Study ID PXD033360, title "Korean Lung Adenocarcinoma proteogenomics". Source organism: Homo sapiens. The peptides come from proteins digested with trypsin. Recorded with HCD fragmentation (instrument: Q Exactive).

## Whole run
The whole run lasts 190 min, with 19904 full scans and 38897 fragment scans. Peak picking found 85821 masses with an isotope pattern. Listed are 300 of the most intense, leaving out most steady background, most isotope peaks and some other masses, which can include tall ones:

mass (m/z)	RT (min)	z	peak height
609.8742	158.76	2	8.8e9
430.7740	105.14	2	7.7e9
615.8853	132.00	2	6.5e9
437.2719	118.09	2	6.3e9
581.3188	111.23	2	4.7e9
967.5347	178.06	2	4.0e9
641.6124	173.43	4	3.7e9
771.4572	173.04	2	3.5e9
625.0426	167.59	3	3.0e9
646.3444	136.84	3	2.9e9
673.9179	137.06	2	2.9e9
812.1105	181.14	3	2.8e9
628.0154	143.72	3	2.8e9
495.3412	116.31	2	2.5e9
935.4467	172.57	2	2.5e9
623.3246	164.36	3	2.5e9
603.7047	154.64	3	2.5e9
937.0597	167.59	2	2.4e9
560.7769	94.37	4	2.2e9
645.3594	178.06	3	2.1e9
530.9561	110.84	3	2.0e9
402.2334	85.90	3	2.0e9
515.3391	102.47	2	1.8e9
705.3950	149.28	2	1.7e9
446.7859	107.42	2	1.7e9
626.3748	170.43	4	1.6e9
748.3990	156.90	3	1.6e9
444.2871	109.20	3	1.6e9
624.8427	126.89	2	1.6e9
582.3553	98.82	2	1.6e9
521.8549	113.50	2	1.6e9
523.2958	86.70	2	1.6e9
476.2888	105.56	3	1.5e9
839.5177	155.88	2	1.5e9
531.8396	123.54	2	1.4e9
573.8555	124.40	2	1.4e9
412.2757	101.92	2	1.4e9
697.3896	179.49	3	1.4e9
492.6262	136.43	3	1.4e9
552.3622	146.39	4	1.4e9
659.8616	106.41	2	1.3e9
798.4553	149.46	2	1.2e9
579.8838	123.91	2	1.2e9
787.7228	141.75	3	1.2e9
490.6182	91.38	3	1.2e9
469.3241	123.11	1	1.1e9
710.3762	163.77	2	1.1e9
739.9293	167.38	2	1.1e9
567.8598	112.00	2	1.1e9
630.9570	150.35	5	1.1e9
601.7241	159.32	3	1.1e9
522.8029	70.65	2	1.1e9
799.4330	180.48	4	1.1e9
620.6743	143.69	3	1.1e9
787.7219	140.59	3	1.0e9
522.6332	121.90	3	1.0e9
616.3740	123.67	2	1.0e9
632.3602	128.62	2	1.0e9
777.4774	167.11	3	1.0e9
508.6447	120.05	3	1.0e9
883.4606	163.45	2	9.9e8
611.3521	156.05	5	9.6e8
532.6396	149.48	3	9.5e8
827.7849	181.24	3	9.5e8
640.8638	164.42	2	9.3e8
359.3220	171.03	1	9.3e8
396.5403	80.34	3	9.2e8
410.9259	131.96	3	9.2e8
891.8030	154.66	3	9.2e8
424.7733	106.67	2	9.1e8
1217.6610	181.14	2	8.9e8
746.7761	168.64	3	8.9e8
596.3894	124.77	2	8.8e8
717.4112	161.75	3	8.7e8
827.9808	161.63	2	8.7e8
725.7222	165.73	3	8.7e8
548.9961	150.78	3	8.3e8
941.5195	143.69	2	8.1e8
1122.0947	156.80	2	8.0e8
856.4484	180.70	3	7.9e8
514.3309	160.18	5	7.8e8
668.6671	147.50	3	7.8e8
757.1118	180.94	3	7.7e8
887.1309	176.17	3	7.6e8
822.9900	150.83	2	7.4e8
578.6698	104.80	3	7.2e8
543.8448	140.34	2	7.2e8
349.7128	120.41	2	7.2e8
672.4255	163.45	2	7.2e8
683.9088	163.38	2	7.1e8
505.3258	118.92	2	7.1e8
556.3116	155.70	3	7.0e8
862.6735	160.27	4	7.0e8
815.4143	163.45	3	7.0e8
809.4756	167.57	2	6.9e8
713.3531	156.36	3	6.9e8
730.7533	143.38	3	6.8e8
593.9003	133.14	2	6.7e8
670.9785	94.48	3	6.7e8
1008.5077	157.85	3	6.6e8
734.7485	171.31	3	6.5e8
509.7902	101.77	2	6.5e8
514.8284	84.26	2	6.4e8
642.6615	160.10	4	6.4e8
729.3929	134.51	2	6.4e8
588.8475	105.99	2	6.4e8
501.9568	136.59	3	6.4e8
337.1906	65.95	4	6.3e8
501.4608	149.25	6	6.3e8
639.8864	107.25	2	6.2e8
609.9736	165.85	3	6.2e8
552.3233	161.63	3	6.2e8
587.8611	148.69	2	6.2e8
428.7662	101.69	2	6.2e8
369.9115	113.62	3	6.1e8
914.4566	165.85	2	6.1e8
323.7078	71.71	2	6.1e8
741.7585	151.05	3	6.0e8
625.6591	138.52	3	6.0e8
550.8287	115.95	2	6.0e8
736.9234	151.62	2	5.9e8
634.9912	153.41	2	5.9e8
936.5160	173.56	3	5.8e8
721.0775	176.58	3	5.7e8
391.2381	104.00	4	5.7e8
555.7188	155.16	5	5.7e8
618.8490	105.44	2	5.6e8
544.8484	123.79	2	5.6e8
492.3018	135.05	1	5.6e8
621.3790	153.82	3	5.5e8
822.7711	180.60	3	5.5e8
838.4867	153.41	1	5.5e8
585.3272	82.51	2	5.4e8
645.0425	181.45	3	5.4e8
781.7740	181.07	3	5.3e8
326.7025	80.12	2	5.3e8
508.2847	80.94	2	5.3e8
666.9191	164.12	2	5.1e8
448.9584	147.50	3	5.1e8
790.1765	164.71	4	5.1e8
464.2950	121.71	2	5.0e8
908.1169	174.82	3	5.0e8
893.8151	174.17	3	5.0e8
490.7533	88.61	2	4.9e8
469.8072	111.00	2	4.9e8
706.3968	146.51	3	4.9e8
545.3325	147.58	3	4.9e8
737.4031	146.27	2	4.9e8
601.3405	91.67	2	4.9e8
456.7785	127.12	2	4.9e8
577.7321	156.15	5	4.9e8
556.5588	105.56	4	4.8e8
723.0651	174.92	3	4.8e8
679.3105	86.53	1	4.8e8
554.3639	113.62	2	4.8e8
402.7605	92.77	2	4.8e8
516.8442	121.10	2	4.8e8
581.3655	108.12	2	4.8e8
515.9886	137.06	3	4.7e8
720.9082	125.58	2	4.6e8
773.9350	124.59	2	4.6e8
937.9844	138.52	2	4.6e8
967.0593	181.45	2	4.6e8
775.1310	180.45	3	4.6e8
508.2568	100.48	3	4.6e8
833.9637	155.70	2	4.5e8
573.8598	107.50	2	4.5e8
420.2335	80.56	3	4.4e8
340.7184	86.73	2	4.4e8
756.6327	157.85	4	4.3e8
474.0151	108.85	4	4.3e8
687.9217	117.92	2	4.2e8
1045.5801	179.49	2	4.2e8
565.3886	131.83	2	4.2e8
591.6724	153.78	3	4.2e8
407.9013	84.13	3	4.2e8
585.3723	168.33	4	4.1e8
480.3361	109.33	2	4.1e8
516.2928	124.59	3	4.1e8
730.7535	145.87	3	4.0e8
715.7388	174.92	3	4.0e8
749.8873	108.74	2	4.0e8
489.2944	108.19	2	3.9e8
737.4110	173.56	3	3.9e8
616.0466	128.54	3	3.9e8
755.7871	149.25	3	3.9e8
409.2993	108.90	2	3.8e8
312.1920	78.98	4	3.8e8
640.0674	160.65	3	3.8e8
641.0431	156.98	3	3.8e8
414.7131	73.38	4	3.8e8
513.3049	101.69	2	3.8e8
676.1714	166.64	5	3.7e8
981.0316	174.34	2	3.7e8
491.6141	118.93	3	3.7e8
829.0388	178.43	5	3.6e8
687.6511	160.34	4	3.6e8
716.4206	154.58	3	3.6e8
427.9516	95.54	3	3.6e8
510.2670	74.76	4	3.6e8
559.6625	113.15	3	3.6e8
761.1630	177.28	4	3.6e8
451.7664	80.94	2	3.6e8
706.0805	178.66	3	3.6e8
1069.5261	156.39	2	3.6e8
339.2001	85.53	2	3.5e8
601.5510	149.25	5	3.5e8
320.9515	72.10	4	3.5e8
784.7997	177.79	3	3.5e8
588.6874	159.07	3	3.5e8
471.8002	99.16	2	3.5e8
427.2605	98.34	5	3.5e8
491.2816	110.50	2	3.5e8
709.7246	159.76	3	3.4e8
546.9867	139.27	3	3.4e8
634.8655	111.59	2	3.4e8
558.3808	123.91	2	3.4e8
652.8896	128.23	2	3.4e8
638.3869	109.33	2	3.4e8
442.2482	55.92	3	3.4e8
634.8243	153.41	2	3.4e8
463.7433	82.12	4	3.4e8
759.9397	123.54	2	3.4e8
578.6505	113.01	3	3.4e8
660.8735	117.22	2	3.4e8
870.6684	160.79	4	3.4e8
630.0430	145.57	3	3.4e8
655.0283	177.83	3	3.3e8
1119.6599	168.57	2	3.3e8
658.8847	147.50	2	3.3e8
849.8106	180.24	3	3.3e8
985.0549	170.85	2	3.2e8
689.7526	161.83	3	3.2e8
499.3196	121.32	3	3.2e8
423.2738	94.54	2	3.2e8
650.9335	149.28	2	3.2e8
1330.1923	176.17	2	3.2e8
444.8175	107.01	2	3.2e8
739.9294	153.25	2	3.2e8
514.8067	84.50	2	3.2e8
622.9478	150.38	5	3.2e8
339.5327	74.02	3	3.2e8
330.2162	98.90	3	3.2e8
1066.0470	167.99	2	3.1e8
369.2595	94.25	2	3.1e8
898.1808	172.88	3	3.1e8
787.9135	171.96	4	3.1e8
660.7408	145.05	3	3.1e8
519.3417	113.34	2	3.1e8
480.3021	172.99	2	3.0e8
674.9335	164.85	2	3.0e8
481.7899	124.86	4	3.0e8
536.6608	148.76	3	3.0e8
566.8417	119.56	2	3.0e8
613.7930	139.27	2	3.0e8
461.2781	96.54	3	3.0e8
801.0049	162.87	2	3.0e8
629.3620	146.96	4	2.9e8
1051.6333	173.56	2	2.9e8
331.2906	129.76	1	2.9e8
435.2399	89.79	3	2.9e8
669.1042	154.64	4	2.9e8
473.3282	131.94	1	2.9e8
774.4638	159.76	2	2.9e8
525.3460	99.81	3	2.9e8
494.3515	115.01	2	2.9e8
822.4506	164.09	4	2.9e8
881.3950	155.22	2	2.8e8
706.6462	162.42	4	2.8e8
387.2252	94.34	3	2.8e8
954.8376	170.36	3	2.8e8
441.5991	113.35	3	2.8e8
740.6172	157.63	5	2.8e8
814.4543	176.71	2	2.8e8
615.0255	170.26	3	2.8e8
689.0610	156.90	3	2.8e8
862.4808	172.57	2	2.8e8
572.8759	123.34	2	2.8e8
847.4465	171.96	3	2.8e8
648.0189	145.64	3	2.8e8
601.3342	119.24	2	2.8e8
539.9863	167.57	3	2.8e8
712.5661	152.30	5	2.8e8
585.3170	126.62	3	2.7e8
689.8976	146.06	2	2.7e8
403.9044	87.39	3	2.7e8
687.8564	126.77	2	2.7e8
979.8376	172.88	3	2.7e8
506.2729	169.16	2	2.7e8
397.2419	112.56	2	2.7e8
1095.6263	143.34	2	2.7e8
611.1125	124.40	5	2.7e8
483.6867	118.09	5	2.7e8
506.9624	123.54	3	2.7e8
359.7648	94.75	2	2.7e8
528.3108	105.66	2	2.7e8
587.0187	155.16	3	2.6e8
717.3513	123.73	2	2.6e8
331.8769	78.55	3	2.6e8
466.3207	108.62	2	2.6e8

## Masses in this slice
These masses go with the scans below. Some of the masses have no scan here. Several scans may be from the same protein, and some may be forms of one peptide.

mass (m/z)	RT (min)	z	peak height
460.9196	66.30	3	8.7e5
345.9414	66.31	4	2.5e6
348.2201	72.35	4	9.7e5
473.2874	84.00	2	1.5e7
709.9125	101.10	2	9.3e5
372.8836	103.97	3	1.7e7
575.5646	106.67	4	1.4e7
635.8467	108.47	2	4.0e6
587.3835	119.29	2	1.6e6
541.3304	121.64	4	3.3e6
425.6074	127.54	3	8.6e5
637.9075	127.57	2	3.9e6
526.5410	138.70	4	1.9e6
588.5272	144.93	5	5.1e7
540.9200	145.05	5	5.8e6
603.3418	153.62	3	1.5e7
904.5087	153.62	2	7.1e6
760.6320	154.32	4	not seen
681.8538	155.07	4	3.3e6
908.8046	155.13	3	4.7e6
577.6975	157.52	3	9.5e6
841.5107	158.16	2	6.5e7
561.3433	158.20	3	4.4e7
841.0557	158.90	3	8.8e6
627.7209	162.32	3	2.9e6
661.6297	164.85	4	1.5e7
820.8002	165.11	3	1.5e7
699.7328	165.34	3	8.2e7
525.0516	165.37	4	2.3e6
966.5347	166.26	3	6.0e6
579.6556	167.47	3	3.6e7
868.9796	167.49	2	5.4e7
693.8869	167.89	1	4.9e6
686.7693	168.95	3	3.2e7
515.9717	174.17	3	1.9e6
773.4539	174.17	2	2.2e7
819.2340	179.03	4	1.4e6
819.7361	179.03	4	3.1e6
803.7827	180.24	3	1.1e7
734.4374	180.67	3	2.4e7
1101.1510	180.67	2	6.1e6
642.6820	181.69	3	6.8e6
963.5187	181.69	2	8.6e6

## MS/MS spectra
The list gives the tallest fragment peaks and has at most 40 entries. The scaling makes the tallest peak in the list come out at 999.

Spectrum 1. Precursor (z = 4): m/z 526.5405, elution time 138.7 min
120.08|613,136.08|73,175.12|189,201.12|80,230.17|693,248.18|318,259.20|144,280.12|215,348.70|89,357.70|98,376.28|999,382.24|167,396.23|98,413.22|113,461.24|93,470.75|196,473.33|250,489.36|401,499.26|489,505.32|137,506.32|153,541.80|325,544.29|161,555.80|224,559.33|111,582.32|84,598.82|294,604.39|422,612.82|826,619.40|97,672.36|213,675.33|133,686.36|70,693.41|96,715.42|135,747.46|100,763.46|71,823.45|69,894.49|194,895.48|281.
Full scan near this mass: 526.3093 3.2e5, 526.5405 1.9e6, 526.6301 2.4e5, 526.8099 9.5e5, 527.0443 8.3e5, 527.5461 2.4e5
Peak assignments: 376.28 = y1; 489.36 = y2; 604.39 = y3; 461.24 = b2; 357.70 = b4++; 470.75 = b6++; 499.26 = b7++; 555.80 = b8++; 612.82 = b9++; 686.36 = b10++; 715.42 = y4-NH3; 348.70 = b4-H2O++; 120.08 = imm F; 230.17 = whole tag
Match: [+229.1629]-AC[+57.0215]PRPEGLNFQDLK[+229.1629] - 99%
Protein: Replication protein A 32 kDa subunit (RPA2, P15927)

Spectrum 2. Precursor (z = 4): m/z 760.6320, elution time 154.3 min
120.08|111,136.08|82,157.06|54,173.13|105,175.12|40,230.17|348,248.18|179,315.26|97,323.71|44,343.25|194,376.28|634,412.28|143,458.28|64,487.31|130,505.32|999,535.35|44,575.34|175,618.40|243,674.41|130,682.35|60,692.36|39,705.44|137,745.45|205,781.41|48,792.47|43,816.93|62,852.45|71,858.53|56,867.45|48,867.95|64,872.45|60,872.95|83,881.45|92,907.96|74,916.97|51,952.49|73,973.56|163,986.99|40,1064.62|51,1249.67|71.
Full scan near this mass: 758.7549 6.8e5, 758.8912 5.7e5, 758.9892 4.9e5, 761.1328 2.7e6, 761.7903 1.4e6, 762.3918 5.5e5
Peak assignments: 376.28 = y1; 505.32 = y2; 618.40 = y3; 705.44 = y4; 792.47 = y5; 343.25 = b1; 487.31 = y2-H2O; 315.26 = a1; 120.08 = imm F; 136.08 = imm Y; 230.17 = whole tag
Match: [+229.1629]-LC[+57.0215]YVALDFEQEMAMAASSSSLEK[+229.1629] via the M+1 peak - 85% / none of these - 15%
Protein: POTE ankyrin domain family member I (POTEI, P0CG38)

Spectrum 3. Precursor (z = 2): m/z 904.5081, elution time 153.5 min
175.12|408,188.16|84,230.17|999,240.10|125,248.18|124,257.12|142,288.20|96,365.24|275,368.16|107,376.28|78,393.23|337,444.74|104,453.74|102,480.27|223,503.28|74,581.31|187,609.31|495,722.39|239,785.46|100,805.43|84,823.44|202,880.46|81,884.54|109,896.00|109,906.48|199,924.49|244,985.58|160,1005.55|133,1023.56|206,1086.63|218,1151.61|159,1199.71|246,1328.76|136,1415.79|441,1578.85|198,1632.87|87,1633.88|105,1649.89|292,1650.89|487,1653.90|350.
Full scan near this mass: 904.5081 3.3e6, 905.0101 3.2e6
Peak assignments: 175.12 = y1; 288.20 = y2; 785.46 = y6; 884.54 = y7; 985.58 = y8; 1086.63 = y9; 1199.71 = y10; 1328.76 = y11; 1415.79 = y12; 393.23 = b1; 480.27 = b2; 609.31 = b3; 722.39 = b4; 823.44 = b5; 924.49 = b6; 1023.56 = b7; 1151.61 = b8; 805.43 = b5-H2O; 906.48 = b6-H2O; 1005.55 = b7-H2O; 365.24 = a1; 581.31 = a3; 896.00 = prec-NH3++; 257.12 = int(QQ); 230.17 = whole tag
Match: [+229.1629]-YSELTTVQQQLIR - 99%
Protein: Exportin-T (XPOT, O43592)

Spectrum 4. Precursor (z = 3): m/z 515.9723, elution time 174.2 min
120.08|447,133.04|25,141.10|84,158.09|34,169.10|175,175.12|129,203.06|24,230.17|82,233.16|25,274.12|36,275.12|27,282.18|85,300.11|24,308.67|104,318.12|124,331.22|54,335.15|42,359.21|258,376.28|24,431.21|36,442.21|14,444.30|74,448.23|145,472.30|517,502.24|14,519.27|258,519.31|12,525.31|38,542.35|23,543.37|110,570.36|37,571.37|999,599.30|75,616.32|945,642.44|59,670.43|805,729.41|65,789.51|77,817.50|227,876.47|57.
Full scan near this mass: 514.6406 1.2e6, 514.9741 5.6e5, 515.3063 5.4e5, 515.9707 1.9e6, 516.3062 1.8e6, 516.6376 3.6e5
Peak assignments: 175.12 = y1; 335.15 = y2; 448.23 = y3; 519.27 = y4; 616.32 = y5; 308.67 = y5++; 729.41 = y6; 876.47 = y7; 359.21 = b1; 472.30 = b2; 571.37 = b3; 670.43 = b4; 817.50 = b5; 158.09 = y1-NH3; 318.12 = y2-NH3; 431.21 = y3-NH3; 502.24 = y4-NH3; 599.30 = y5-NH3; 331.22 = a1; 444.30 = a2; 543.37 = a3; 642.44 = a4; 789.51 = a5; 141.10 = int(PA-CO); 169.10 = int(PA); 274.12 = int(LC[+57.0215]); 282.18 = int(LPA); 442.21 = int(PALC[+57.0215]); 120.08 = imm F; 133.04 = imm C(cam); 230.17 = whole tag
Match: [+229.1629]-ELVVFLPALC[+57.0215]R - 99%
Protein: Large ribosomal subunit protein eL8 (RPL7A, P62424)

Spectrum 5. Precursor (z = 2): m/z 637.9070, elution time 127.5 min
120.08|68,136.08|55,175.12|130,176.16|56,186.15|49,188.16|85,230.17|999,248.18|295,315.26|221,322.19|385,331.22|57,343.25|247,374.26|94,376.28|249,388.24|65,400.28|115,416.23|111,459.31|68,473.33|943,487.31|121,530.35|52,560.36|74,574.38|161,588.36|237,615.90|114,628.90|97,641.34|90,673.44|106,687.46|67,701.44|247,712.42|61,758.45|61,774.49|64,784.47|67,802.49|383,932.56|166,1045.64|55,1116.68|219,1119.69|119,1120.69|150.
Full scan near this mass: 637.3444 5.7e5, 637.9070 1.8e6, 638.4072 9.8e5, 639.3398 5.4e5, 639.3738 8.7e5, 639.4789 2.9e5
Peak assignments: 376.28 = y1; 473.33 = y2; 574.38 = y3; 687.46 = y4; 932.56 = y7; 343.25 = b1; 400.28 = b2; 487.31 = b3; 588.36 = b4; 701.44 = b5; 802.49 = b6; 784.47 = b6-H2O; 315.26 = a1; 459.31 = a3; 560.36 = a4; 673.44 = a5; 774.49 = a6; 628.90 = prec-H2O++; 230.17 = whole tag
Match: [+229.1629]-LGSTLTPK[+229.1629] - 99%
Protein: Transforming acidic coiled-coil-containing protein 1 (TACC1, O75410)

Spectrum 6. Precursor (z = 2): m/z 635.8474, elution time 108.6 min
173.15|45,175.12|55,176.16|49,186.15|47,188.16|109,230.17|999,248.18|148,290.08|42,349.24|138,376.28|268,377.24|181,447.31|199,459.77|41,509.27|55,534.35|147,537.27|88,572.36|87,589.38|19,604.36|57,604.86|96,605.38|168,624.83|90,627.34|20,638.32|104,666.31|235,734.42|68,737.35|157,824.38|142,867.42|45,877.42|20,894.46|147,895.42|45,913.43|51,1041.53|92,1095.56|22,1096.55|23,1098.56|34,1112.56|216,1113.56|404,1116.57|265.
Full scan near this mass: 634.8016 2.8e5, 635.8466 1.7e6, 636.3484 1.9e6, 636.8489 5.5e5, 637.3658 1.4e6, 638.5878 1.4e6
Peak assignments: 376.28 = y1; 447.31 = y2; 534.35 = y3; 605.38 = y4; 734.42 = y5; 894.46 = y6; 377.24 = b1; 537.27 = b2; 666.31 = b3; 737.35 = b4; 824.38 = b5; 895.42 = b6; 349.24 = a1; 509.27 = a2; 638.32 = a3; 867.42 = a6; 627.34 = prec-NH3++; 290.08 = int(C[+57.0215]E); 230.17 = whole tag
Match: [+229.1629]-FC[+57.0215]EASAK[+229.1629] - 99%
Protein: Ras-related protein Rab-12 (RAB12, Q6IQ22)

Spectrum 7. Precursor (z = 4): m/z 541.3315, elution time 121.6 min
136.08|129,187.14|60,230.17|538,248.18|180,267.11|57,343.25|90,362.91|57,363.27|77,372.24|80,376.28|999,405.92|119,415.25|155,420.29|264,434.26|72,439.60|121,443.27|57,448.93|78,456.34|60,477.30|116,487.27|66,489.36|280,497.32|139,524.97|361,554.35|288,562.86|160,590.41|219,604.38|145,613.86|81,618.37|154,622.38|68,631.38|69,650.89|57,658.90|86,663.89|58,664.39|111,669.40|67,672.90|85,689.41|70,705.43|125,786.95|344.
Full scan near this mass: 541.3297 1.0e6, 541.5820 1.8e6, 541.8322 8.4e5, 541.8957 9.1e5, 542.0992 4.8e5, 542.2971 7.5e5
Peak assignments: 376.28 = y1; 489.36 = y2; 590.41 = y3; 705.43 = y4; 343.25 = b1; 372.24 = b5+++; 622.38 = b6++; 415.25 = b6+++; 672.90 = b7++; 448.93 = b7+++; 786.95 = b9++; 524.97 = b9+++; 613.86 = b6-NH3++; 663.89 = b7-H2O++; 664.39 = b7-NH3++; 230.17 = whole tag
Match: [+229.1629]-LK[+229.1629]REEETLDTIK[+229.1629] - 90%
Protein: ATP-dependent RNA helicase DDX19B (DDX19B, Q9UMR2) (or a close relative)

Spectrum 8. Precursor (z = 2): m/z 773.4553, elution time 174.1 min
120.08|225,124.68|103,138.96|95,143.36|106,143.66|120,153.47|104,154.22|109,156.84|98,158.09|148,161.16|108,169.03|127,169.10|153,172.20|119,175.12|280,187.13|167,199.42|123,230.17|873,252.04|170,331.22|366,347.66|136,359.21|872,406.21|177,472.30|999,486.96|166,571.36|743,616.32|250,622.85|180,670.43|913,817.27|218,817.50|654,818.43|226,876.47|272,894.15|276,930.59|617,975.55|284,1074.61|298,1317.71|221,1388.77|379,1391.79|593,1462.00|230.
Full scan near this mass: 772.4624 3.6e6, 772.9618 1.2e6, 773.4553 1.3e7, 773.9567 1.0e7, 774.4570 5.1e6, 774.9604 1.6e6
Same neutral mass as scan 4, in a different charge state and at about the same time. Recurring here: that scan's b1, b2, b3, b4, b5, y1, y5 and y7.
Peak assignments: 175.12 = y1; 616.32 = y5; 876.47 = y7; 975.55 = y8; 1074.61 = y9; 359.21 = b1; 472.30 = b2; 571.36 = b3; 670.43 = b4; 817.50 = b5; 930.59 = b6; 158.09 = y1-NH3; 331.22 = a1; 169.10 = int(PA); 120.08 = imm F; 230.17 = whole tag
Match: [+229.1629]-ELVVFLPALC[+57.0215]R - 99%
Protein: Large ribosomal subunit protein eL8 (RPL7A, P62424)

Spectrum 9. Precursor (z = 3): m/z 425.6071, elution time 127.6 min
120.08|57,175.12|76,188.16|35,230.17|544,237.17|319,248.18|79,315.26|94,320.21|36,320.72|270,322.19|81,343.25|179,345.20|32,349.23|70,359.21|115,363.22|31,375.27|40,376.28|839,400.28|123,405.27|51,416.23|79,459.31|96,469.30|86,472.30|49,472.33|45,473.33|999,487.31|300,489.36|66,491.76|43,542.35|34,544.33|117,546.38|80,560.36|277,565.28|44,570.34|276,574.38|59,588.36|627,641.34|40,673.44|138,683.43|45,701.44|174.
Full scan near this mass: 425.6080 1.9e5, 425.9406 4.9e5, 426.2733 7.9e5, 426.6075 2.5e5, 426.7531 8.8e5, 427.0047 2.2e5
Same neutral mass as scan 5, in a different charge state and at about the same time. The peaks in common include scan 5's b1, b2, b3, b4, b5, y1, y2 and y3.
Peak assignments: 376.28 = y1; 473.33 = y2; 237.17 = y2++; 574.38 = y3; 343.25 = b1; 400.28 = b2; 487.31 = b3; 588.36 = b4; 701.44 = b5; 469.30 = b3-H2O; 570.34 = b4-H2O; 683.43 = b5-H2O; 315.26 = a1; 459.31 = a3; 560.36 = a4; 673.44 = a5; 230.17 = whole tag
Match: [+229.1629]-LGSTLTPK[+229.1629] - 99%
Protein: Transforming acidic coiled-coil-containing protein 1 (TACC1, O75410)

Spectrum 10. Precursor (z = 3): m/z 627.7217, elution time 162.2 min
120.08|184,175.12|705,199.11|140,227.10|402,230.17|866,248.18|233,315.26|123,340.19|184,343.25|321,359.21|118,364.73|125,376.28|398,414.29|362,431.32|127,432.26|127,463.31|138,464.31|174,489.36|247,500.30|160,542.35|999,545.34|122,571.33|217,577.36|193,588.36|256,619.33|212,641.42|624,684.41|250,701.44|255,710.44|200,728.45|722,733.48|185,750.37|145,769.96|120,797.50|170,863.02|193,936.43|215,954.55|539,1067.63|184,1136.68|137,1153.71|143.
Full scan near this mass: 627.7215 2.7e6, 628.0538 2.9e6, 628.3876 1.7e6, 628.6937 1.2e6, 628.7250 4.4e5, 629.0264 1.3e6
Peak assignments: 175.12 = y1; 588.36 = y5; 701.44 = y6; 464.31 = y8++; 1153.71 = y10; 577.36 = y10++; 769.96 = y14++; 343.25 = b1; 414.29 = b2; 542.35 = b3; 641.42 = b4; 728.45 = b5; 954.55 = b7; 1067.63 = b8; 500.30 = y4-NH3; 571.33 = y5-NH3; 684.41 = y6-NH3; 797.50 = y7-NH3; 1136.68 = y10-NH3; 710.44 = b5-H2O; 315.26 = a1; 199.11 = int(PE-CO); 227.10 = int(PE); 340.19 = int(PEL); 230.17 = whole tag
Match: [+229.1629]-LAQVSPELLLASVRR - 99%
Protein: Exportin-T (XPOT, O43592)

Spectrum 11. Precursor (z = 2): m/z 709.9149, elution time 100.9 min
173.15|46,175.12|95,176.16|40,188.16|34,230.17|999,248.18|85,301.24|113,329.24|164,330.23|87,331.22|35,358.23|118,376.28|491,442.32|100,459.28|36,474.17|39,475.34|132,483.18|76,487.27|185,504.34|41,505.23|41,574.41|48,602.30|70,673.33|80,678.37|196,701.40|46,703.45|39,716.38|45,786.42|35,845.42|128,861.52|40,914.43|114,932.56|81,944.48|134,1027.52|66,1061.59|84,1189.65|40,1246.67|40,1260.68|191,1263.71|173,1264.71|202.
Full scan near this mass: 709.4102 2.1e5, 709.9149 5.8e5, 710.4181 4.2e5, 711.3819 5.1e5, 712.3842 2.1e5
Peak assignments: 376.28 = y1; 475.34 = y2; 574.41 = y3; 703.45 = y4; 861.52 = y6; 932.56 = y7; 1061.59 = y8; 358.23 = b1; 487.27 = b2; 716.38 = b5; 845.42 = b6; 944.48 = b7; 330.23 = a1; 459.28 = a2; 701.40 = prec-NH3++; 230.17 = whole tag
Match: [+229.1629]-QEAGTEVVK[+229.1629] - 99%
Protein: Malate dehydrogenase, mitochondrial (MDH2, P40926)

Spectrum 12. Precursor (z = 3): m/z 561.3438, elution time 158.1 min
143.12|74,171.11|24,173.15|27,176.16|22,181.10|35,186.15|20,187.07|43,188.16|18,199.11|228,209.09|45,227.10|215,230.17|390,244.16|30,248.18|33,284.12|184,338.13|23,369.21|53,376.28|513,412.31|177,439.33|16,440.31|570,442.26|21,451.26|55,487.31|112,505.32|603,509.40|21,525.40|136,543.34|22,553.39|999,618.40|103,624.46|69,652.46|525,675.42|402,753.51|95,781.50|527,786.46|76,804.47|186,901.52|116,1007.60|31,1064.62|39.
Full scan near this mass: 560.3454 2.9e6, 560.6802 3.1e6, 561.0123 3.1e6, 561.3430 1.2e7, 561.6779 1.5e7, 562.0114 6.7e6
Peak assignments: 376.28 = y1; 505.32 = y2; 618.40 = y3; 675.42 = y4; 804.47 = y5; 901.52 = y6; 451.26 = y6++; 440.31 = b2; 553.39 = b3; 652.46 = b4; 781.50 = b5; 1007.60 = b7; 1064.62 = b8; 487.31 = y2-H2O; 244.16 = y2-H2O++; 786.46 = y5-H2O; 442.26 = y6-H2O++; 412.31 = a2; 525.40 = a3; 624.46 = a4; 753.51 = a5; 143.12 = int(GL-CO); 171.11 = int(GL); 187.07 = int(EG); 199.11 = int(EP-CO); 209.09 = int(EP-H2O); 227.10 = int(EP); 284.12 = int(PEG); 230.17 = whole tag
Match: [+229.1629]-PLLVEPEGLEK[+229.1629] - 99%
Protein: Alpha-2-macroglobulin (A2M, P01023)

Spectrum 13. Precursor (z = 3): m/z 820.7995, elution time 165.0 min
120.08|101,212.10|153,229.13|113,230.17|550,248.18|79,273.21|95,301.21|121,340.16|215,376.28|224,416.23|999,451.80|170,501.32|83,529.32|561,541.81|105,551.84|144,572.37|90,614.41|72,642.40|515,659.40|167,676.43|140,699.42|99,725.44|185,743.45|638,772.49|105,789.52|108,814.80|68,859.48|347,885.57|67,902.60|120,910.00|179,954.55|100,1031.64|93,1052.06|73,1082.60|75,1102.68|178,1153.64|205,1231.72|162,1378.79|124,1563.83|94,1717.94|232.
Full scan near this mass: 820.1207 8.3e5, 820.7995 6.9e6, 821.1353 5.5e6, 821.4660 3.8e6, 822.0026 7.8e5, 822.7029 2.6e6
Peak assignments: 376.28 = y1; 676.43 = y4; 789.52 = y5; 902.60 = y6; 451.80 = y6++; 1031.64 = y7; 1102.68 = y8; 551.84 = y8++; 1231.72 = y9; 1378.79 = y10; 1717.94 = y13; 859.48 = y13++; 910.00 = y14++; 301.21 = b1; 416.23 = b2; 529.32 = b3; 642.40 = b4; 743.45 = b5; 954.55 = b7; 1082.60 = b8; 572.37 = y3-NH3; 659.40 = y4-NH3; 772.49 = y5-NH3; 885.57 = y6-NH3; 725.44 = b5-H2O; 273.21 = a1; 501.32 = a3; 614.41 = a4; 814.80 = prec-H2O+++; 212.10 = int(PN); 340.16 = int(PNQ); 120.08 = imm F; 230.17 = whole tag
Match: [+229.1629]-ADIITPNQFEAELLSGRK[+229.1629] - 99%
Protein: Pyridoxal kinase (PDXK, O00764)

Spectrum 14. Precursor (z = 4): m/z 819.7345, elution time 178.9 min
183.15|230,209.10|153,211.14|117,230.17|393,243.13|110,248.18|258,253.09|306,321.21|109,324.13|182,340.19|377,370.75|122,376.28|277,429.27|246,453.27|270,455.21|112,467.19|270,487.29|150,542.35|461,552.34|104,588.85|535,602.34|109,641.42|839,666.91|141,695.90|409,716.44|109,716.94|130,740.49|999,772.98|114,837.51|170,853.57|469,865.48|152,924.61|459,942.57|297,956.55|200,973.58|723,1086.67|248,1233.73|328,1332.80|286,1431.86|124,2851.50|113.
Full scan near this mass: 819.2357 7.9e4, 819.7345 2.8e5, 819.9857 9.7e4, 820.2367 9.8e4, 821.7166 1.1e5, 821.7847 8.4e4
Peak assignments: 376.28 = y1; 973.58 = y6; 487.29 = y6++; 1086.67 = y7; 1233.73 = y8; 1332.80 = y9; 666.91 = y9++; 1431.86 = y10; 716.44 = y10++; 772.98 = y11++; 837.51 = y12++; 942.57 = y14++; 429.27 = b2; 542.35 = b3; 641.42 = b4; 740.49 = b5; 853.57 = b6; 924.61 = b7; 588.85 = b9++; 695.90 = b11++; 865.48 = b14++; 956.55 = y6-NH3; 183.15 = int(PI-CO); 209.10 = int(AH); 211.14 = int(PI); 243.13 = int(IE); 253.09 = int(HD); 324.13 = int(AHD); 340.19 = int(PIE); 453.27 = int(PIEL); 455.21 = int(DPIE); 467.19 = int(HDVD); 552.34 = int(PIELV); 230.17 = whole tag; 716.94 = y10++ isotope
Match: [+229.1629]-AQLVVIAHDVDPIELVVFLPALC[+57.0215]RK[+229.1629] via the M+2 peak - 99%
Protein: Large ribosomal subunit protein eL8 (RPL7A, P62424)

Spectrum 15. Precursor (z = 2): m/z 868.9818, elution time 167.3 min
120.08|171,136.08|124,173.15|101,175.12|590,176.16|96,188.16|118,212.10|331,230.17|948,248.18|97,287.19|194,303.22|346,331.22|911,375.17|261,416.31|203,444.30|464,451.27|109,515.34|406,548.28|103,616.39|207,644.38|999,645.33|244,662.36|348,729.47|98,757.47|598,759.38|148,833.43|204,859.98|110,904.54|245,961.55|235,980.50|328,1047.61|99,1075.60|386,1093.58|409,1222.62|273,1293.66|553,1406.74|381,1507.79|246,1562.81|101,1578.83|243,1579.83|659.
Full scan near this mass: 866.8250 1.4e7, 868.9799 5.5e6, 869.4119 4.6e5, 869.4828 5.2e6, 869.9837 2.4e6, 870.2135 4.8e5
Peak assignments: 175.12 = y1; 451.27 = y3; 662.36 = y5; 833.43 = y7; 980.50 = y8; 1093.58 = y9; 1222.62 = y10; 1293.66 = y11; 1406.74 = y12; 331.22 = b1; 444.30 = b2; 515.34 = b3; 644.38 = b4; 757.47 = b5; 904.54 = b6; 961.55 = b7; 1075.60 = b8; 548.28 = y4-NH3; 645.33 = y5-NH3; 759.38 = y6-NH3; 303.22 = a1; 416.31 = a2; 616.39 = a4; 729.47 = a5; 1047.61 = a8; 859.98 = prec-H2O++; 212.10 = int(NP); 375.17 = int(PNY); 120.08 = imm F; 136.08 = imm Y; 230.17 = whole tag
Match: [+229.1629]-TIAEIFGNPNYLR - 99%
Protein: 26S proteasome non-ATPase regulatory subunit 5 (PSMD5, Q16401)

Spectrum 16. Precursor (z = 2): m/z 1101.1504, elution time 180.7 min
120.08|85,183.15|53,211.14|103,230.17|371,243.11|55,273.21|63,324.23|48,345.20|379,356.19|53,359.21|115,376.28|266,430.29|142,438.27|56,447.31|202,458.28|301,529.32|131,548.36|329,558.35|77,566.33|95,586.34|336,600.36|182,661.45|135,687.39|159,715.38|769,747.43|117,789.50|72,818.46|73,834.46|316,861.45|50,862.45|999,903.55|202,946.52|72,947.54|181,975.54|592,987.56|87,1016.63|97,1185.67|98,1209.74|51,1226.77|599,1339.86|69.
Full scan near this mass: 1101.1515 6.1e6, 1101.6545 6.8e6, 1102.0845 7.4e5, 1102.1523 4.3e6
Peak assignments: 376.28 = y1; 447.31 = y2; 548.36 = y3; 661.45 = y4; 789.50 = y5; 903.55 = y6; 1016.63 = y7; 1226.77 = y9; 1339.86 = y10; 345.20 = b1; 458.28 = b2; 586.34 = b3; 715.38 = b4; 862.45 = b5; 975.54 = b6; 1185.67 = b8; 1209.74 = y9-NH3; 430.29 = a2; 558.35 = a3; 687.39 = a4; 834.46 = a5; 947.54 = a6; 183.15 = int(IP-CO); 211.14 = int(IP); 243.11 = int(NQ); 324.23 = int(IPL); 356.19 = int(INQ); 438.27 = int(PLIN); 566.33 = int(PLINQ); 120.08 = imm F; 230.17 = whole tag
Match: [+229.1629]-DLQEFIPLINQITAK[+229.1629] - 99%
Protein: Exportin-T (XPOT, O43592)

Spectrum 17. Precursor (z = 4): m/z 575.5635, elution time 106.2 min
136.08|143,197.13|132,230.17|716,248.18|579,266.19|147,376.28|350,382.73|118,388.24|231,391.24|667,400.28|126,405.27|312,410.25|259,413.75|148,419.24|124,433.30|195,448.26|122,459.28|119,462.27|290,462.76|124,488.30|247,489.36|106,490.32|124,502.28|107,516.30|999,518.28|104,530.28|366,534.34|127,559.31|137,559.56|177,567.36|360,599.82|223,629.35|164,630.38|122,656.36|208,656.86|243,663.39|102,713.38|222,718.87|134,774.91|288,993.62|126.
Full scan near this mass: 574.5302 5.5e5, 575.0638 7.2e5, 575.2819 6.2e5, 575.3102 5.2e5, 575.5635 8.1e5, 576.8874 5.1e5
Peak assignments: 376.28 = y1; 433.30 = y2; 534.34 = y3; 663.39 = y4; 410.25 = y5++; 518.28 = y7++; 599.82 = y8++; 656.36 = y9++; 713.38 = y10++; 388.24 = b2; 516.30 = b3; 488.30 = a3; 559.31 = prec-CH4SO++++; 136.08 = imm Y; 230.17 = whole tag; 559.56 = prec-CH4SO++++ isotope; 656.86 = y9++ isotope
Match: [+229.1629]-TGQPM[+15.9949]INLYTDRETGK[+229.1629] via the M+1 peak - 50% / [+229.1629]-TGQP[+15.9949]MINLYTDRETGK[+229.1629] via the M+1 peak - 40%
Too few site-determining ions to place the modification firmly.
Protein: RNA-binding protein FUS (FUS, P35637)

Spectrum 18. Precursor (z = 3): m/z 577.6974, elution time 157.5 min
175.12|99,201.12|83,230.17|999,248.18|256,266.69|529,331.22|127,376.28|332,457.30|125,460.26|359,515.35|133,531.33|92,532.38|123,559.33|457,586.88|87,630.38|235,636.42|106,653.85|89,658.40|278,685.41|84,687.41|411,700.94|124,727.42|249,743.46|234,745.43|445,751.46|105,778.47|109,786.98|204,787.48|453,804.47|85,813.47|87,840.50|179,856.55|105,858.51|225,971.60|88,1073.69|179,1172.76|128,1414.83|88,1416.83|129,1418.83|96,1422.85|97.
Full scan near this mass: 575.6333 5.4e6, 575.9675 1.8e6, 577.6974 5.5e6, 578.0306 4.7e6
Peak assignments: 376.28 = y1; 532.38 = y2; 266.69 = y2++; 1073.69 = y7; 1172.76 = y8; 586.88 = y8++; 636.42 = y9++; 700.94 = y10++; 331.22 = b1; 460.26 = b2; 559.33 = b3; 658.40 = b4; 745.43 = b5; 858.51 = b6; 971.60 = b7; 515.35 = y2-NH3; 630.38 = y3-NH3; 743.46 = y4-NH3; 856.55 = y5-NH3; 727.42 = b5-H2O; 840.50 = b6-H2O; 531.33 = a3; 201.12 = int(SL); 230.17 = whole tag
Match: [+229.1629]-TEVVSLLLDRK[+229.1629] - 99%
Protein: Ankyrin repeat domain-containing protein 17 (ANKRD17, O75179)

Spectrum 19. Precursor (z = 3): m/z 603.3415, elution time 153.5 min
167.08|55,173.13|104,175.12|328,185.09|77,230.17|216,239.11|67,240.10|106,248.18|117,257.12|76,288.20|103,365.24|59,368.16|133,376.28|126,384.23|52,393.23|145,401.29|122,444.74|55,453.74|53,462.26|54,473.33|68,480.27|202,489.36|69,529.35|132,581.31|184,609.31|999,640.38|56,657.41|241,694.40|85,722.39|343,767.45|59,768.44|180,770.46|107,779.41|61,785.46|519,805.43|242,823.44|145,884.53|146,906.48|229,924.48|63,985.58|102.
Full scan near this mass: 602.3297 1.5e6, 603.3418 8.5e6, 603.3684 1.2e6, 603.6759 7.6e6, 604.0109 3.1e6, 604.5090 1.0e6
The same neutral mass as scan 3, in a different charge state and at about the same time. The peaks in common include that scan's b4, b5, b6, y1, y2, y6, y7 and y8.
Peak assignments: 175.12 = y1; 288.20 = y2; 401.29 = y3; 529.35 = y4; 785.46 = y6; 884.53 = y7; 985.58 = y8; 393.23 = b1; 480.27 = b2; 609.31 = b3; 722.39 = b4; 823.44 = b5; 924.48 = b6; 640.38 = y5-NH3; 768.44 = y6-NH3; 462.26 = b2-H2O; 805.43 = b5-H2O; 906.48 = b6-H2O; 365.24 = a1; 581.31 = a3; 694.40 = a4; 257.12 = int(QQ); 230.17 = whole tag
Match: [+229.1629]-YSELTTVQQQLIR - 99%
Protein: Exportin-T (XPOT, O43592)

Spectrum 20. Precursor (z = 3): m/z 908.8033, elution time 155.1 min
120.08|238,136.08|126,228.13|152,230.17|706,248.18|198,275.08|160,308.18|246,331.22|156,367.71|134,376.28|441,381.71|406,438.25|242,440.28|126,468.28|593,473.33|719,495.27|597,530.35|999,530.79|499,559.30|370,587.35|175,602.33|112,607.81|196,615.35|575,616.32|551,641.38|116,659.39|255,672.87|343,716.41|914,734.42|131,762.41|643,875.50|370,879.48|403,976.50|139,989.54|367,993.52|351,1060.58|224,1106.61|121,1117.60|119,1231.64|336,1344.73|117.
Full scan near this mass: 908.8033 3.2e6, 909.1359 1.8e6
Peak assignments: 376.28 = y1; 473.33 = y2; 530.35 = y3; 659.39 = y4; 716.41 = y5; 879.48 = y6; 993.52 = y7; 1106.61 = y8; 331.22 = b1; 468.28 = b2; 615.35 = b3; 308.18 = b3++; 762.41 = b4; 381.71 = b4++; 875.50 = b5; 438.25 = b5++; 989.54 = b6; 495.27 = b6++; 1060.58 = b7; 530.79 = b7++; 1117.60 = b8; 559.30 = b8++; 1231.64 = b9; 616.32 = b9++; 1344.73 = b10; 672.87 = b10++; 641.38 = y4-H2O; 976.50 = y7-NH3; 607.81 = b9-NH3++; 440.28 = a2; 587.35 = a3; 734.42 = a4; 228.13 = int(LN); 275.08 = int(C[+57.0215]N); 120.08 = imm F; 136.08 = imm Y; 230.17 = whole tag
Match: [+229.1629]-THFFLNAGNLC[+57.0215]NLNYGEGPK[+229.1629] - 99%
Protein: Sorting and assembly machinery component 50 homolog (SAMM50, Q9Y512)

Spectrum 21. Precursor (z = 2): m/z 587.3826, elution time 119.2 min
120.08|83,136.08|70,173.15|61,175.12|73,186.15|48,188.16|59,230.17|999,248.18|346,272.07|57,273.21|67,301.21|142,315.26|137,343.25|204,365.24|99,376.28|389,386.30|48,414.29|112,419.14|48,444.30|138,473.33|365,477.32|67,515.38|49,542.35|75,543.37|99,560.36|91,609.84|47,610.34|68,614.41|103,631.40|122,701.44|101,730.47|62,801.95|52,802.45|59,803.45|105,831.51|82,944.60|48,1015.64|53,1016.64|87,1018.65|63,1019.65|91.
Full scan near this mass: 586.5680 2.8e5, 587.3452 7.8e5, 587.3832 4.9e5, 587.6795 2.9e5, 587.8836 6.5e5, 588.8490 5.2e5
Peak assignments: 376.28 = y1; 473.33 = y2; 560.36 = y3; 631.40 = y4; 730.47 = y5; 831.51 = y6; 343.25 = b1; 444.30 = b2; 543.37 = b3; 614.41 = b4; 701.44 = b5; 542.35 = y3-H2O; 315.26 = a1; 515.38 = a3; 230.17 = whole tag
Match: [+229.1629]-LTVASPK[+229.1629] - 99%
Protein: Ankyrin repeat domain-containing protein 17 (ANKRD17, O75179)

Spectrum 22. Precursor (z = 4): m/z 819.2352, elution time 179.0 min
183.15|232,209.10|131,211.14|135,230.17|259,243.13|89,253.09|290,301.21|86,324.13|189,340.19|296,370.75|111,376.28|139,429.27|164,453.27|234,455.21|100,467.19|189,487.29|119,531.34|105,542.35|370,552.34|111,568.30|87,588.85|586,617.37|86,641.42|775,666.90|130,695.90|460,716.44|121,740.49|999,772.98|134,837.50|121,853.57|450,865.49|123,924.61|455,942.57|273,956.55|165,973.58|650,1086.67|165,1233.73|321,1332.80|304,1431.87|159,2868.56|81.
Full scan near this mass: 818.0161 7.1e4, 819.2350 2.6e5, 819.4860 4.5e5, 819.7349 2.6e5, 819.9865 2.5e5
Peak assignments: 376.28 = y1; 973.58 = y6; 487.29 = y6++; 1086.67 = y7; 1233.73 = y8; 617.37 = y8++; 1332.80 = y9; 666.90 = y9++; 1431.87 = y10; 716.44 = y10++; 772.98 = y11++; 837.50 = y12++; 942.57 = y14++; 301.21 = b1; 429.27 = b2; 542.35 = b3; 641.42 = b4; 740.49 = b5; 853.57 = b6; 924.61 = b7; 531.34 = b8++; 588.85 = b9++; 695.90 = b11++; 865.49 = b14++; 956.55 = y6-NH3; 183.15 = int(PI-CO); 209.10 = int(AH); 211.14 = int(PI); 243.13 = int(IE); 253.09 = int(HD); 324.13 = int(AHD); 340.19 = int(PIE); 453.27 = int(PIEL); 455.21 = int(DPIE); 467.19 = int(HDVD); 552.34 = int(PIELV); 230.17 = whole tag
Match: [+229.1629]-AQLVVIAHDVDPIELVVFLPALC[+57.0215]RK[+229.1629] - 99%
Protein: Large ribosomal subunit protein eL8 (RPL7A, P62424)

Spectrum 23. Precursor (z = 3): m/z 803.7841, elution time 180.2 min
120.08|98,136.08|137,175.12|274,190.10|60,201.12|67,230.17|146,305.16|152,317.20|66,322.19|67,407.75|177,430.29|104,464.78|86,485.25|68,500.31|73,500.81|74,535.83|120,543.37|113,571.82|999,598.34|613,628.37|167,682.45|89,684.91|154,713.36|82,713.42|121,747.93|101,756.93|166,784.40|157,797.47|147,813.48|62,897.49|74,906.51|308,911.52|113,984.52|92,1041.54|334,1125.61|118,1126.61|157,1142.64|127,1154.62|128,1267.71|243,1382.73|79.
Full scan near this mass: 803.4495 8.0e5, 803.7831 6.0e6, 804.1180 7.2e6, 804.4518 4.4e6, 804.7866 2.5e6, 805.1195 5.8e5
Peak assignments: 175.12 = y1; 322.19 = y2; 485.25 = y3; 598.34 = y4; 713.36 = y5; 784.40 = y6; 897.49 = y7; 984.52 = y8; 1041.54 = y9; 1154.62 = y10; 1267.71 = y11; 1382.73 = y12; 317.20 = b1; 430.29 = b2; 543.37 = b3; 407.75 = b5++; 464.78 = b6++; 1142.64 = b8; 571.82 = b8++; 628.37 = b9++; 684.91 = b10++; 713.42 = b11++; 756.93 = b12++; 813.48 = b13++; 906.51 = b15++; 305.16 = y2-NH3; 682.45 = b4-NH3; 797.47 = b5-NH3; 911.52 = b6-NH3; 1125.61 = b8-NH3; 747.93 = b12-H2O++; 201.12 = int(SL); 120.08 = imm F; 136.08 = imm Y; 230.17 = whole tag; 1126.61 = b8-NH3 isotope
Match: [+229.1629]-SLLRDNVDLLGSLADLYFR - 99%
Protein: Anaphase-promoting complex subunit 7 (ANAPC7, Q9UJX3)

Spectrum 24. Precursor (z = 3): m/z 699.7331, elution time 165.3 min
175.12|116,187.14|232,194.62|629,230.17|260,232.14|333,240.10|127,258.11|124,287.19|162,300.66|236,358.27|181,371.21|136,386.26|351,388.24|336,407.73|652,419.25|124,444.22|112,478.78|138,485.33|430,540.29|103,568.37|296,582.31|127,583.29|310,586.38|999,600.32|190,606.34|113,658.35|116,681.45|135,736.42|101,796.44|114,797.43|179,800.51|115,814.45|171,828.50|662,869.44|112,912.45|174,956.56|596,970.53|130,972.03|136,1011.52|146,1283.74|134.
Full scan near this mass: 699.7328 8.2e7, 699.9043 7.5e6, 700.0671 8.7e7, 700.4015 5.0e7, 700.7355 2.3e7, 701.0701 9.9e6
Peak assignments: 175.12 = y1; 232.14 = y2; 388.24 = y3; 194.62 = y3++; 600.32 = y5; 300.66 = y5++; 814.45 = y7; 407.73 = y7++; 287.19 = b1; 386.26 = b2; 485.33 = b3; 586.38 = b4; 828.50 = b6; 956.56 = b7; 1283.74 = b10; 371.21 = y3-NH3; 582.31 = y5-H2O; 583.29 = y5-NH3; 796.44 = y7-H2O; 797.43 = y7-NH3; 912.45 = y8-NH3; 1011.52 = y9-NH3; 568.37 = b4-H2O; 681.45 = b5-H2O; 358.27 = a2; 800.51 = a6; 240.10 = int(EQ-H2O); 258.11 = int(EQ); 230.17 = whole tag
Match: [+229.1629]-GVVTIEQIVDTLPDRGR - 99%
Protein: Polyunsaturated fatty acid 5-lipoxygenase (ALOX5, P09917)

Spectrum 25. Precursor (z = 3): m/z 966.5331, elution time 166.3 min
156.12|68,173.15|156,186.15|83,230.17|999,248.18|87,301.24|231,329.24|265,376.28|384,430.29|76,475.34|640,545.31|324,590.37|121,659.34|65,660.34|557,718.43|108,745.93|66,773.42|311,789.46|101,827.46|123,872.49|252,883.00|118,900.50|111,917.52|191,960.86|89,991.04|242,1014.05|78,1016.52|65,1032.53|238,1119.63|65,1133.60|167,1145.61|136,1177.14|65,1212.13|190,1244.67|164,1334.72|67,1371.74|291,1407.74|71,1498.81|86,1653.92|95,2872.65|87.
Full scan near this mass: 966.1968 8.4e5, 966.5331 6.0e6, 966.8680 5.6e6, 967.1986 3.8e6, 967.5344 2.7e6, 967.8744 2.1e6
Peak assignments: 376.28 = y1; 475.34 = y2; 590.37 = y3; 718.43 = y4; 789.46 = y5; 917.52 = y6; 1133.60 = y8; 745.93 = y9++; 1653.92 = y10; 827.46 = y10++; 1119.63 = y15++; 1177.14 = y16++; 329.24 = b1; 430.29 = b2; 545.31 = b3; 660.34 = b4; 773.42 = b5; 872.49 = b6; 1032.53 = b7; 1145.61 = b8; 1244.67 = b9; 1407.74 = b10; 883.00 = b11++; 991.04 = b13++; 1212.13 = b17++; 900.50 = y6-NH3; 301.24 = a1; 960.86 = prec-NH3+++; 230.17 = whole tag
Match: [+229.1629]-VTDDLVC[+57.0215]LVYK[+229.1629]TDQAQDVK[+229.1629] - 99%
Protein: Signal recognition particle 9 kDa protein (SRP9, P49458)

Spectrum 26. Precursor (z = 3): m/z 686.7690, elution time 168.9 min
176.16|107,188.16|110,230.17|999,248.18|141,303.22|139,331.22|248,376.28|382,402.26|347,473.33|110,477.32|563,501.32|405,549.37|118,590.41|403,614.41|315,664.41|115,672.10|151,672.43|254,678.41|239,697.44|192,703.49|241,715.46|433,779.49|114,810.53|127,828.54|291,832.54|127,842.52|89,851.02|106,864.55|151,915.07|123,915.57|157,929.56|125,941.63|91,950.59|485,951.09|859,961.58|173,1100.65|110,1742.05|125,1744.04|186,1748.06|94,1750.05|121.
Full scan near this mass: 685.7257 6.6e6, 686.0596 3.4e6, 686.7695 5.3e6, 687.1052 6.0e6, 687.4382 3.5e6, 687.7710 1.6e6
Peak assignments: 376.28 = y1; 477.32 = y2; 590.41 = y3; 703.49 = y4; 832.54 = y5; 961.58 = y6; 672.43 = y9++; 779.49 = y11++; 864.55 = y13++; 331.22 = b1; 402.26 = b2; 501.32 = b3; 614.41 = b4; 715.46 = b5; 828.54 = b6; 941.63 = b7; 549.37 = b8++; 678.41 = b10++; 1100.65 = y7-NH3; 697.44 = b5-H2O; 810.53 = b6-H2O; 303.22 = a1; 473.33 = a3; 230.17 = whole tag
Match: [+229.1629]-TAVLTLIREEIITK[+229.1629] - 99%
Protein: Transforming acidic coiled-coil-containing protein 1 (TACC1, O75410)

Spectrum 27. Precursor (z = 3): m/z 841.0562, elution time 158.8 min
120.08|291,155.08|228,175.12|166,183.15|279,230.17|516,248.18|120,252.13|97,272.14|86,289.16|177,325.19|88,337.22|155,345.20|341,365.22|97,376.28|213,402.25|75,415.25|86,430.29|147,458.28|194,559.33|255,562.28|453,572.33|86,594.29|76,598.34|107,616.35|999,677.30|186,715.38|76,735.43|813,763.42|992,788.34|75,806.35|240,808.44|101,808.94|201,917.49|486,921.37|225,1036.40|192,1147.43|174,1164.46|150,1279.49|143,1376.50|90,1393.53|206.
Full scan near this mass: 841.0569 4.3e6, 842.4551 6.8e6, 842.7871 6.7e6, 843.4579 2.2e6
Peak assignments: 175.12 = y1; 289.16 = y2; 402.25 = y3; 562.28 = y4; 677.30 = y5; 806.35 = y6; 921.37 = y7; 1036.40 = y8; 1164.46 = y9; 1279.49 = y10; 1393.53 = y11; 345.20 = b1; 458.28 = b2; 559.33 = b3; 616.35 = b4; 763.42 = b5; 917.49 = b7; 272.14 = y2-NH3; 788.34 = y6-H2O; 1147.43 = y9-NH3; 1376.50 = y11-NH3; 598.34 = b4-H2O; 430.29 = a2; 735.43 = a5; 155.08 = int(PG); 252.13 = int(PGP); 325.19 = int(PLN); 365.22 = int(PGPL); 594.29 = int(PGPLND); 120.08 = imm F; 230.17 = whole tag
Match: [+229.1629]-DLTGFPGPLNDQDN[+0.9840]EDC[+57.0215]INR via the M+1 peak - 90%
Protein: Alpha-2-macroglobulin (A2M, P01023)

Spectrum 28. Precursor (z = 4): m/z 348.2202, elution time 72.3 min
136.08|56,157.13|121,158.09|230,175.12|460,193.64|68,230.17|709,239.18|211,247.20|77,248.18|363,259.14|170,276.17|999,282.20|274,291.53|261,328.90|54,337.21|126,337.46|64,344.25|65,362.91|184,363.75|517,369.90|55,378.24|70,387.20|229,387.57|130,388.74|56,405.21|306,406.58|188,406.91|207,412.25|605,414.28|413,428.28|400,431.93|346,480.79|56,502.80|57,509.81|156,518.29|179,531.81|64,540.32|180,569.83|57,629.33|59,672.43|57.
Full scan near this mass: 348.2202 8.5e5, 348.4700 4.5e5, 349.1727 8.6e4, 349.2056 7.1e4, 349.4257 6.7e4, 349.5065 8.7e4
Peak assignments: 175.12 = y1; 276.17 = y2; 405.21 = y3; 518.29 = y4; 502.80 = y6++; 193.64 = b1++; 291.53 = b3+++; 158.09 = y1-NH3; 259.14 = y2-NH3; 387.20 = y3-H2O; 629.33 = y5-H2O; 363.75 = b2-NH3++; 428.28 = b3-NH3++; 230.17 = whole tag
Match: [+229.1629]-RK[+229.1629]ELETR - 90%
Protein: Polyunsaturated fatty acid 5-lipoxygenase (ALOX5, P09917) (or a close relative)

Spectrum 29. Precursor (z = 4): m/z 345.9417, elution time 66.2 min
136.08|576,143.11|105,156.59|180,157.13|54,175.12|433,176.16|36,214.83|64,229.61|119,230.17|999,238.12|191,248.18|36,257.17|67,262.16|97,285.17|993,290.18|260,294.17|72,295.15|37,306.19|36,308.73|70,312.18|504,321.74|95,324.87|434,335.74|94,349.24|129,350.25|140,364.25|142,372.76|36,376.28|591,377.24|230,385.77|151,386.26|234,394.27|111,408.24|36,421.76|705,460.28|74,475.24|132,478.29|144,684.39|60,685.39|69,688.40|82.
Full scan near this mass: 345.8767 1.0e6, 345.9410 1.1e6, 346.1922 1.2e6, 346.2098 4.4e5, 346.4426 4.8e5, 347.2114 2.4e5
Peak assignments: 175.12 = y1; 312.18 = y2; 156.59 = y2++; 475.24 = y3; 238.12 = y3++; 294.17 = y2-H2O; 295.15 = y2-NH3; 229.61 = y3-NH3++; 136.08 = imm Y; 230.17 = whole tag
Match: [+229.1629]-M[+15.9949]K[+229.1629]GDYHR - 95%
Protein: 14-3-3 protein epsilon (YWHAE, P62258)

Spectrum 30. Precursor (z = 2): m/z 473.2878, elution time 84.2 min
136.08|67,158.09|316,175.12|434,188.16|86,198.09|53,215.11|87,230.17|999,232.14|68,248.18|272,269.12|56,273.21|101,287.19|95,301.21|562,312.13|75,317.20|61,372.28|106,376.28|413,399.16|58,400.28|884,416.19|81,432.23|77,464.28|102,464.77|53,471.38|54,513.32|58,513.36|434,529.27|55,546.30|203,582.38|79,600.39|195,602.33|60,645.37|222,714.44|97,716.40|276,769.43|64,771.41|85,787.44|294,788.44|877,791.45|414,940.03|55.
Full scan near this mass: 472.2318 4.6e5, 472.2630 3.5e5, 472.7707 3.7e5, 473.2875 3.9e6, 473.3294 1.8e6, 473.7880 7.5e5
Peak assignments: 175.12 = y1; 232.14 = y2; 546.30 = y5; 645.37 = y6; 301.21 = b1; 400.28 = b2; 513.36 = b3; 600.39 = b4; 714.44 = b5; 158.09 = y1-NH3; 215.11 = y2-NH3; 416.19 = y4-NH3; 529.27 = y5-NH3; 582.38 = b4-H2O; 273.21 = a1; 372.28 = a2; 464.28 = prec-H2O++; 464.77 = prec-NH3++; 230.17 = whole tag
Match: [+229.1629]-AVISNGR - 99%
Protein: UDP-glucose:glycoprotein glucosyltransferase 1 (UGGT1, Q9NYU2)

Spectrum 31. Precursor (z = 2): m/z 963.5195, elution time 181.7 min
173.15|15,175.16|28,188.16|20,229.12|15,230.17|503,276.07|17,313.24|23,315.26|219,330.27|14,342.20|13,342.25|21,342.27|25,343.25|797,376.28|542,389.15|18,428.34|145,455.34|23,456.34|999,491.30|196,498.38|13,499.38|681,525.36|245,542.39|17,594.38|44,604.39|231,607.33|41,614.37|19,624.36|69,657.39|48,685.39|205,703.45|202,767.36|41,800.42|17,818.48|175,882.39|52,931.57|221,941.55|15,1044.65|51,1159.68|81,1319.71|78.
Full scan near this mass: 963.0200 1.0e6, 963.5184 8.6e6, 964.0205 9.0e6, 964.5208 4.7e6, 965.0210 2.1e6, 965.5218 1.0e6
Peak assignments: 376.28 = y1; 491.30 = y2; 604.39 = y3; 703.45 = y4; 818.48 = y5; 931.57 = y6; 1044.65 = y7; 1159.68 = y8; 1319.71 = y9; 343.25 = b1; 456.34 = b2; 607.33 = b3; 767.36 = b4; 882.39 = b5; 315.26 = a1; 428.34 = a2; 229.12 = int(DI); 276.07 = int(C[+57.0215]D); 342.20 = int(DIL); 389.15 = int(C[+57.0215]DI); 230.17 = whole tag
Match: [+229.1629]-LIC[+47.9847]C[+57.0215]DILDVLDK[+229.1629] - 90%
Protein: 14-3-3 protein epsilon (YWHAE, P62258)

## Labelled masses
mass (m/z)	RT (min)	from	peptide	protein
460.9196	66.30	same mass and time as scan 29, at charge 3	[+229.1629]-M[+15.9949]K[+229.1629]GDYHR	YWHAE
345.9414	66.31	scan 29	[+229.1629]-M[+15.9949]K[+229.1629]GDYHR	YWHAE
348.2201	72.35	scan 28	[+229.1629]-RK[+229.1629]ELETR	ALOX5 (or a close relative)
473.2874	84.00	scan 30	[+229.1629]-AVISNGR	UGGT1
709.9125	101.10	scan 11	[+229.1629]-QEAGTEVVK[+229.1629]	MDH2
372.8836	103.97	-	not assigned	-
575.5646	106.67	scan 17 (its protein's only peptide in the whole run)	[+229.1629]-TGQPM[+15.9949]INLYTDRETGK[+229.1629] via the M+1 peak (site uncertain)	FUS (rests on one peptide)
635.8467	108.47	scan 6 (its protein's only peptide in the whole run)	[+229.1629]-FC[+57.0215]EASAK[+229.1629]	RAB12 (rests on one peptide)
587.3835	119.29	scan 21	[+229.1629]-LTVASPK[+229.1629]	ANKRD17
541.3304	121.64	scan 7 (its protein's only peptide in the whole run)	[+229.1629]-LK[+229.1629]REEETLDTIK[+229.1629]	DDX19B (or a close relative) (rests on one peptide)
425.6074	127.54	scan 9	[+229.1629]-LGSTLTPK[+229.1629]	TACC1
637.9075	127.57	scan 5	[+229.1629]-LGSTLTPK[+229.1629]	TACC1
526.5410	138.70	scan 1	[+229.1629]-AC[+57.0215]PRPEGLNFQDLK[+229.1629]	RPA2
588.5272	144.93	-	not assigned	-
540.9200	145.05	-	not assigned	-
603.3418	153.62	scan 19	[+229.1629]-YSELTTVQQQLIR	XPOT
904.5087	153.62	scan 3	[+229.1629]-YSELTTVQQQLIR	XPOT
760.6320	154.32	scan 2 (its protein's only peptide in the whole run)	[+229.1629]-LC[+57.0215]YVALDFEQEMAMAASSSSLEK[+229.1629] via the M+1 peak	POTEI (rests on one peptide)
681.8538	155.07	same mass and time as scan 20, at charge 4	[+229.1629]-THFFLNAGNLC[+57.0215]NLNYGEGPK[+229.1629]	SAMM50
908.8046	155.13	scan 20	[+229.1629]-THFFLNAGNLC[+57.0215]NLNYGEGPK[+229.1629]	SAMM50
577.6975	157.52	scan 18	[+229.1629]-TEVVSLLLDRK[+229.1629]	ANKRD17
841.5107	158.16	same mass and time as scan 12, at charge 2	[+229.1629]-PLLVEPEGLEK[+229.1629]	A2M
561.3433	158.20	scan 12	[+229.1629]-PLLVEPEGLEK[+229.1629]	A2M
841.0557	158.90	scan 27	[+229.1629]-DLTGFPGPLNDQDN[+0.9840]EDC[+57.0215]INR via the M+1 peak	A2M
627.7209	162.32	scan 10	[+229.1629]-LAQVSPELLLASVRR	XPOT
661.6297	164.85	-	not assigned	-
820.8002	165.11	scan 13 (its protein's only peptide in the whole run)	[+229.1629]-ADIITPNQFEAELLSGRK[+229.1629]	PDXK (rests on one peptide)
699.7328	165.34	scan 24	[+229.1629]-GVVTIEQIVDTLPDRGR	ALOX5
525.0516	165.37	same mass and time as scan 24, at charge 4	[+229.1629]-GVVTIEQIVDTLPDRGR	ALOX5
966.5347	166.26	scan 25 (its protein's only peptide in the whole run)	[+229.1629]-VTDDLVC[+57.0215]LVYK[+229.1629]TDQAQDVK[+229.1629]	SRP9 (rests on one peptide)
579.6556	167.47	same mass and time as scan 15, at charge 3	[+229.1629]-TIAEIFGNPNYLR	PSMD5
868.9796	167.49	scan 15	[+229.1629]-TIAEIFGNPNYLR	PSMD5
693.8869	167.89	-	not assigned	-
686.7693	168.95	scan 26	[+229.1629]-TAVLTLIREEIITK[+229.1629]	TACC1
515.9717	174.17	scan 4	[+229.1629]-ELVVFLPALC[+57.0215]R	RPL7A
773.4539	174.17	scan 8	[+229.1629]-ELVVFLPALC[+57.0215]R	RPL7A
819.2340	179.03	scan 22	[+229.1629]-AQLVVIAHDVDPIELVVFLPALC[+57.0215]RK[+229.1629]	RPL7A
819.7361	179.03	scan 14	[+229.1629]-AQLVVIAHDVDPIELVVFLPALC[+57.0215]RK[+229.1629] via the M+2 peak	RPL7A
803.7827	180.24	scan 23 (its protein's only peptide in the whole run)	[+229.1629]-SLLRDNVDLLGSLADLYFR	ANAPC7 (rests on one peptide)
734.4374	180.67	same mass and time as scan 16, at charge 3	[+229.1629]-DLQEFIPLINQITAK[+229.1629]	XPOT
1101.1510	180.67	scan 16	[+229.1629]-DLQEFIPLINQITAK[+229.1629]	XPOT
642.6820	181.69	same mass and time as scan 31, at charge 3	[+229.1629]-LIC[+47.9847]C[+57.0215]DILDVLDK[+229.1629]	YWHAE
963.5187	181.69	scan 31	[+229.1629]-LIC[+47.9847]C[+57.0215]DILDVLDK[+229.1629]	YWHAE

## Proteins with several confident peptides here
- Scans 3, 10, 16 and 19: 3 peptides of Exportin-T (XPOT, O43592). These scans cover residues 68-80, 415-429 and 738-752 of its 962 residues.
- Scans 4, 8, 14 and 22: 2 peptides of Large ribosomal subunit protein eL8 (RPL7A, P62424). These scans cover residues 152-176 of its 266 residues.
- Scans 5, 9 and 26: 2 peptides of Transforming acidic coiled-coil-containing protein 1 (TACC1, O75410). These scans cover residues 345-352 and 604-617 of its 805 residues.
- Scans 12 and 27: 2 peptides of Alpha-2-macroglobulin (A2M, P01023). These scans cover residues 626-645 and 902-912 of its 1474 residues.
- Scans 18 and 21: 2 peptides of Ankyrin repeat domain-containing protein 17 (ANKRD17, O75179). These scans cover residues 1265-1275 and 1705-1711 of its 2603 residues.
- Scans 24 and 28: 2 peptides of Polyunsaturated fatty acid 5-lipoxygenase (ALOX5, P09917). These scans cover residues 133-139 and 581-597 of its 674 residues. 1 of the peptides could also come from a close relative.
- Scans 29 and 31: 2 peptides of 14-3-3 protein epsilon (YWHAE, P62258). These scans cover residues 95-106 and 124-130 of its 255 residues.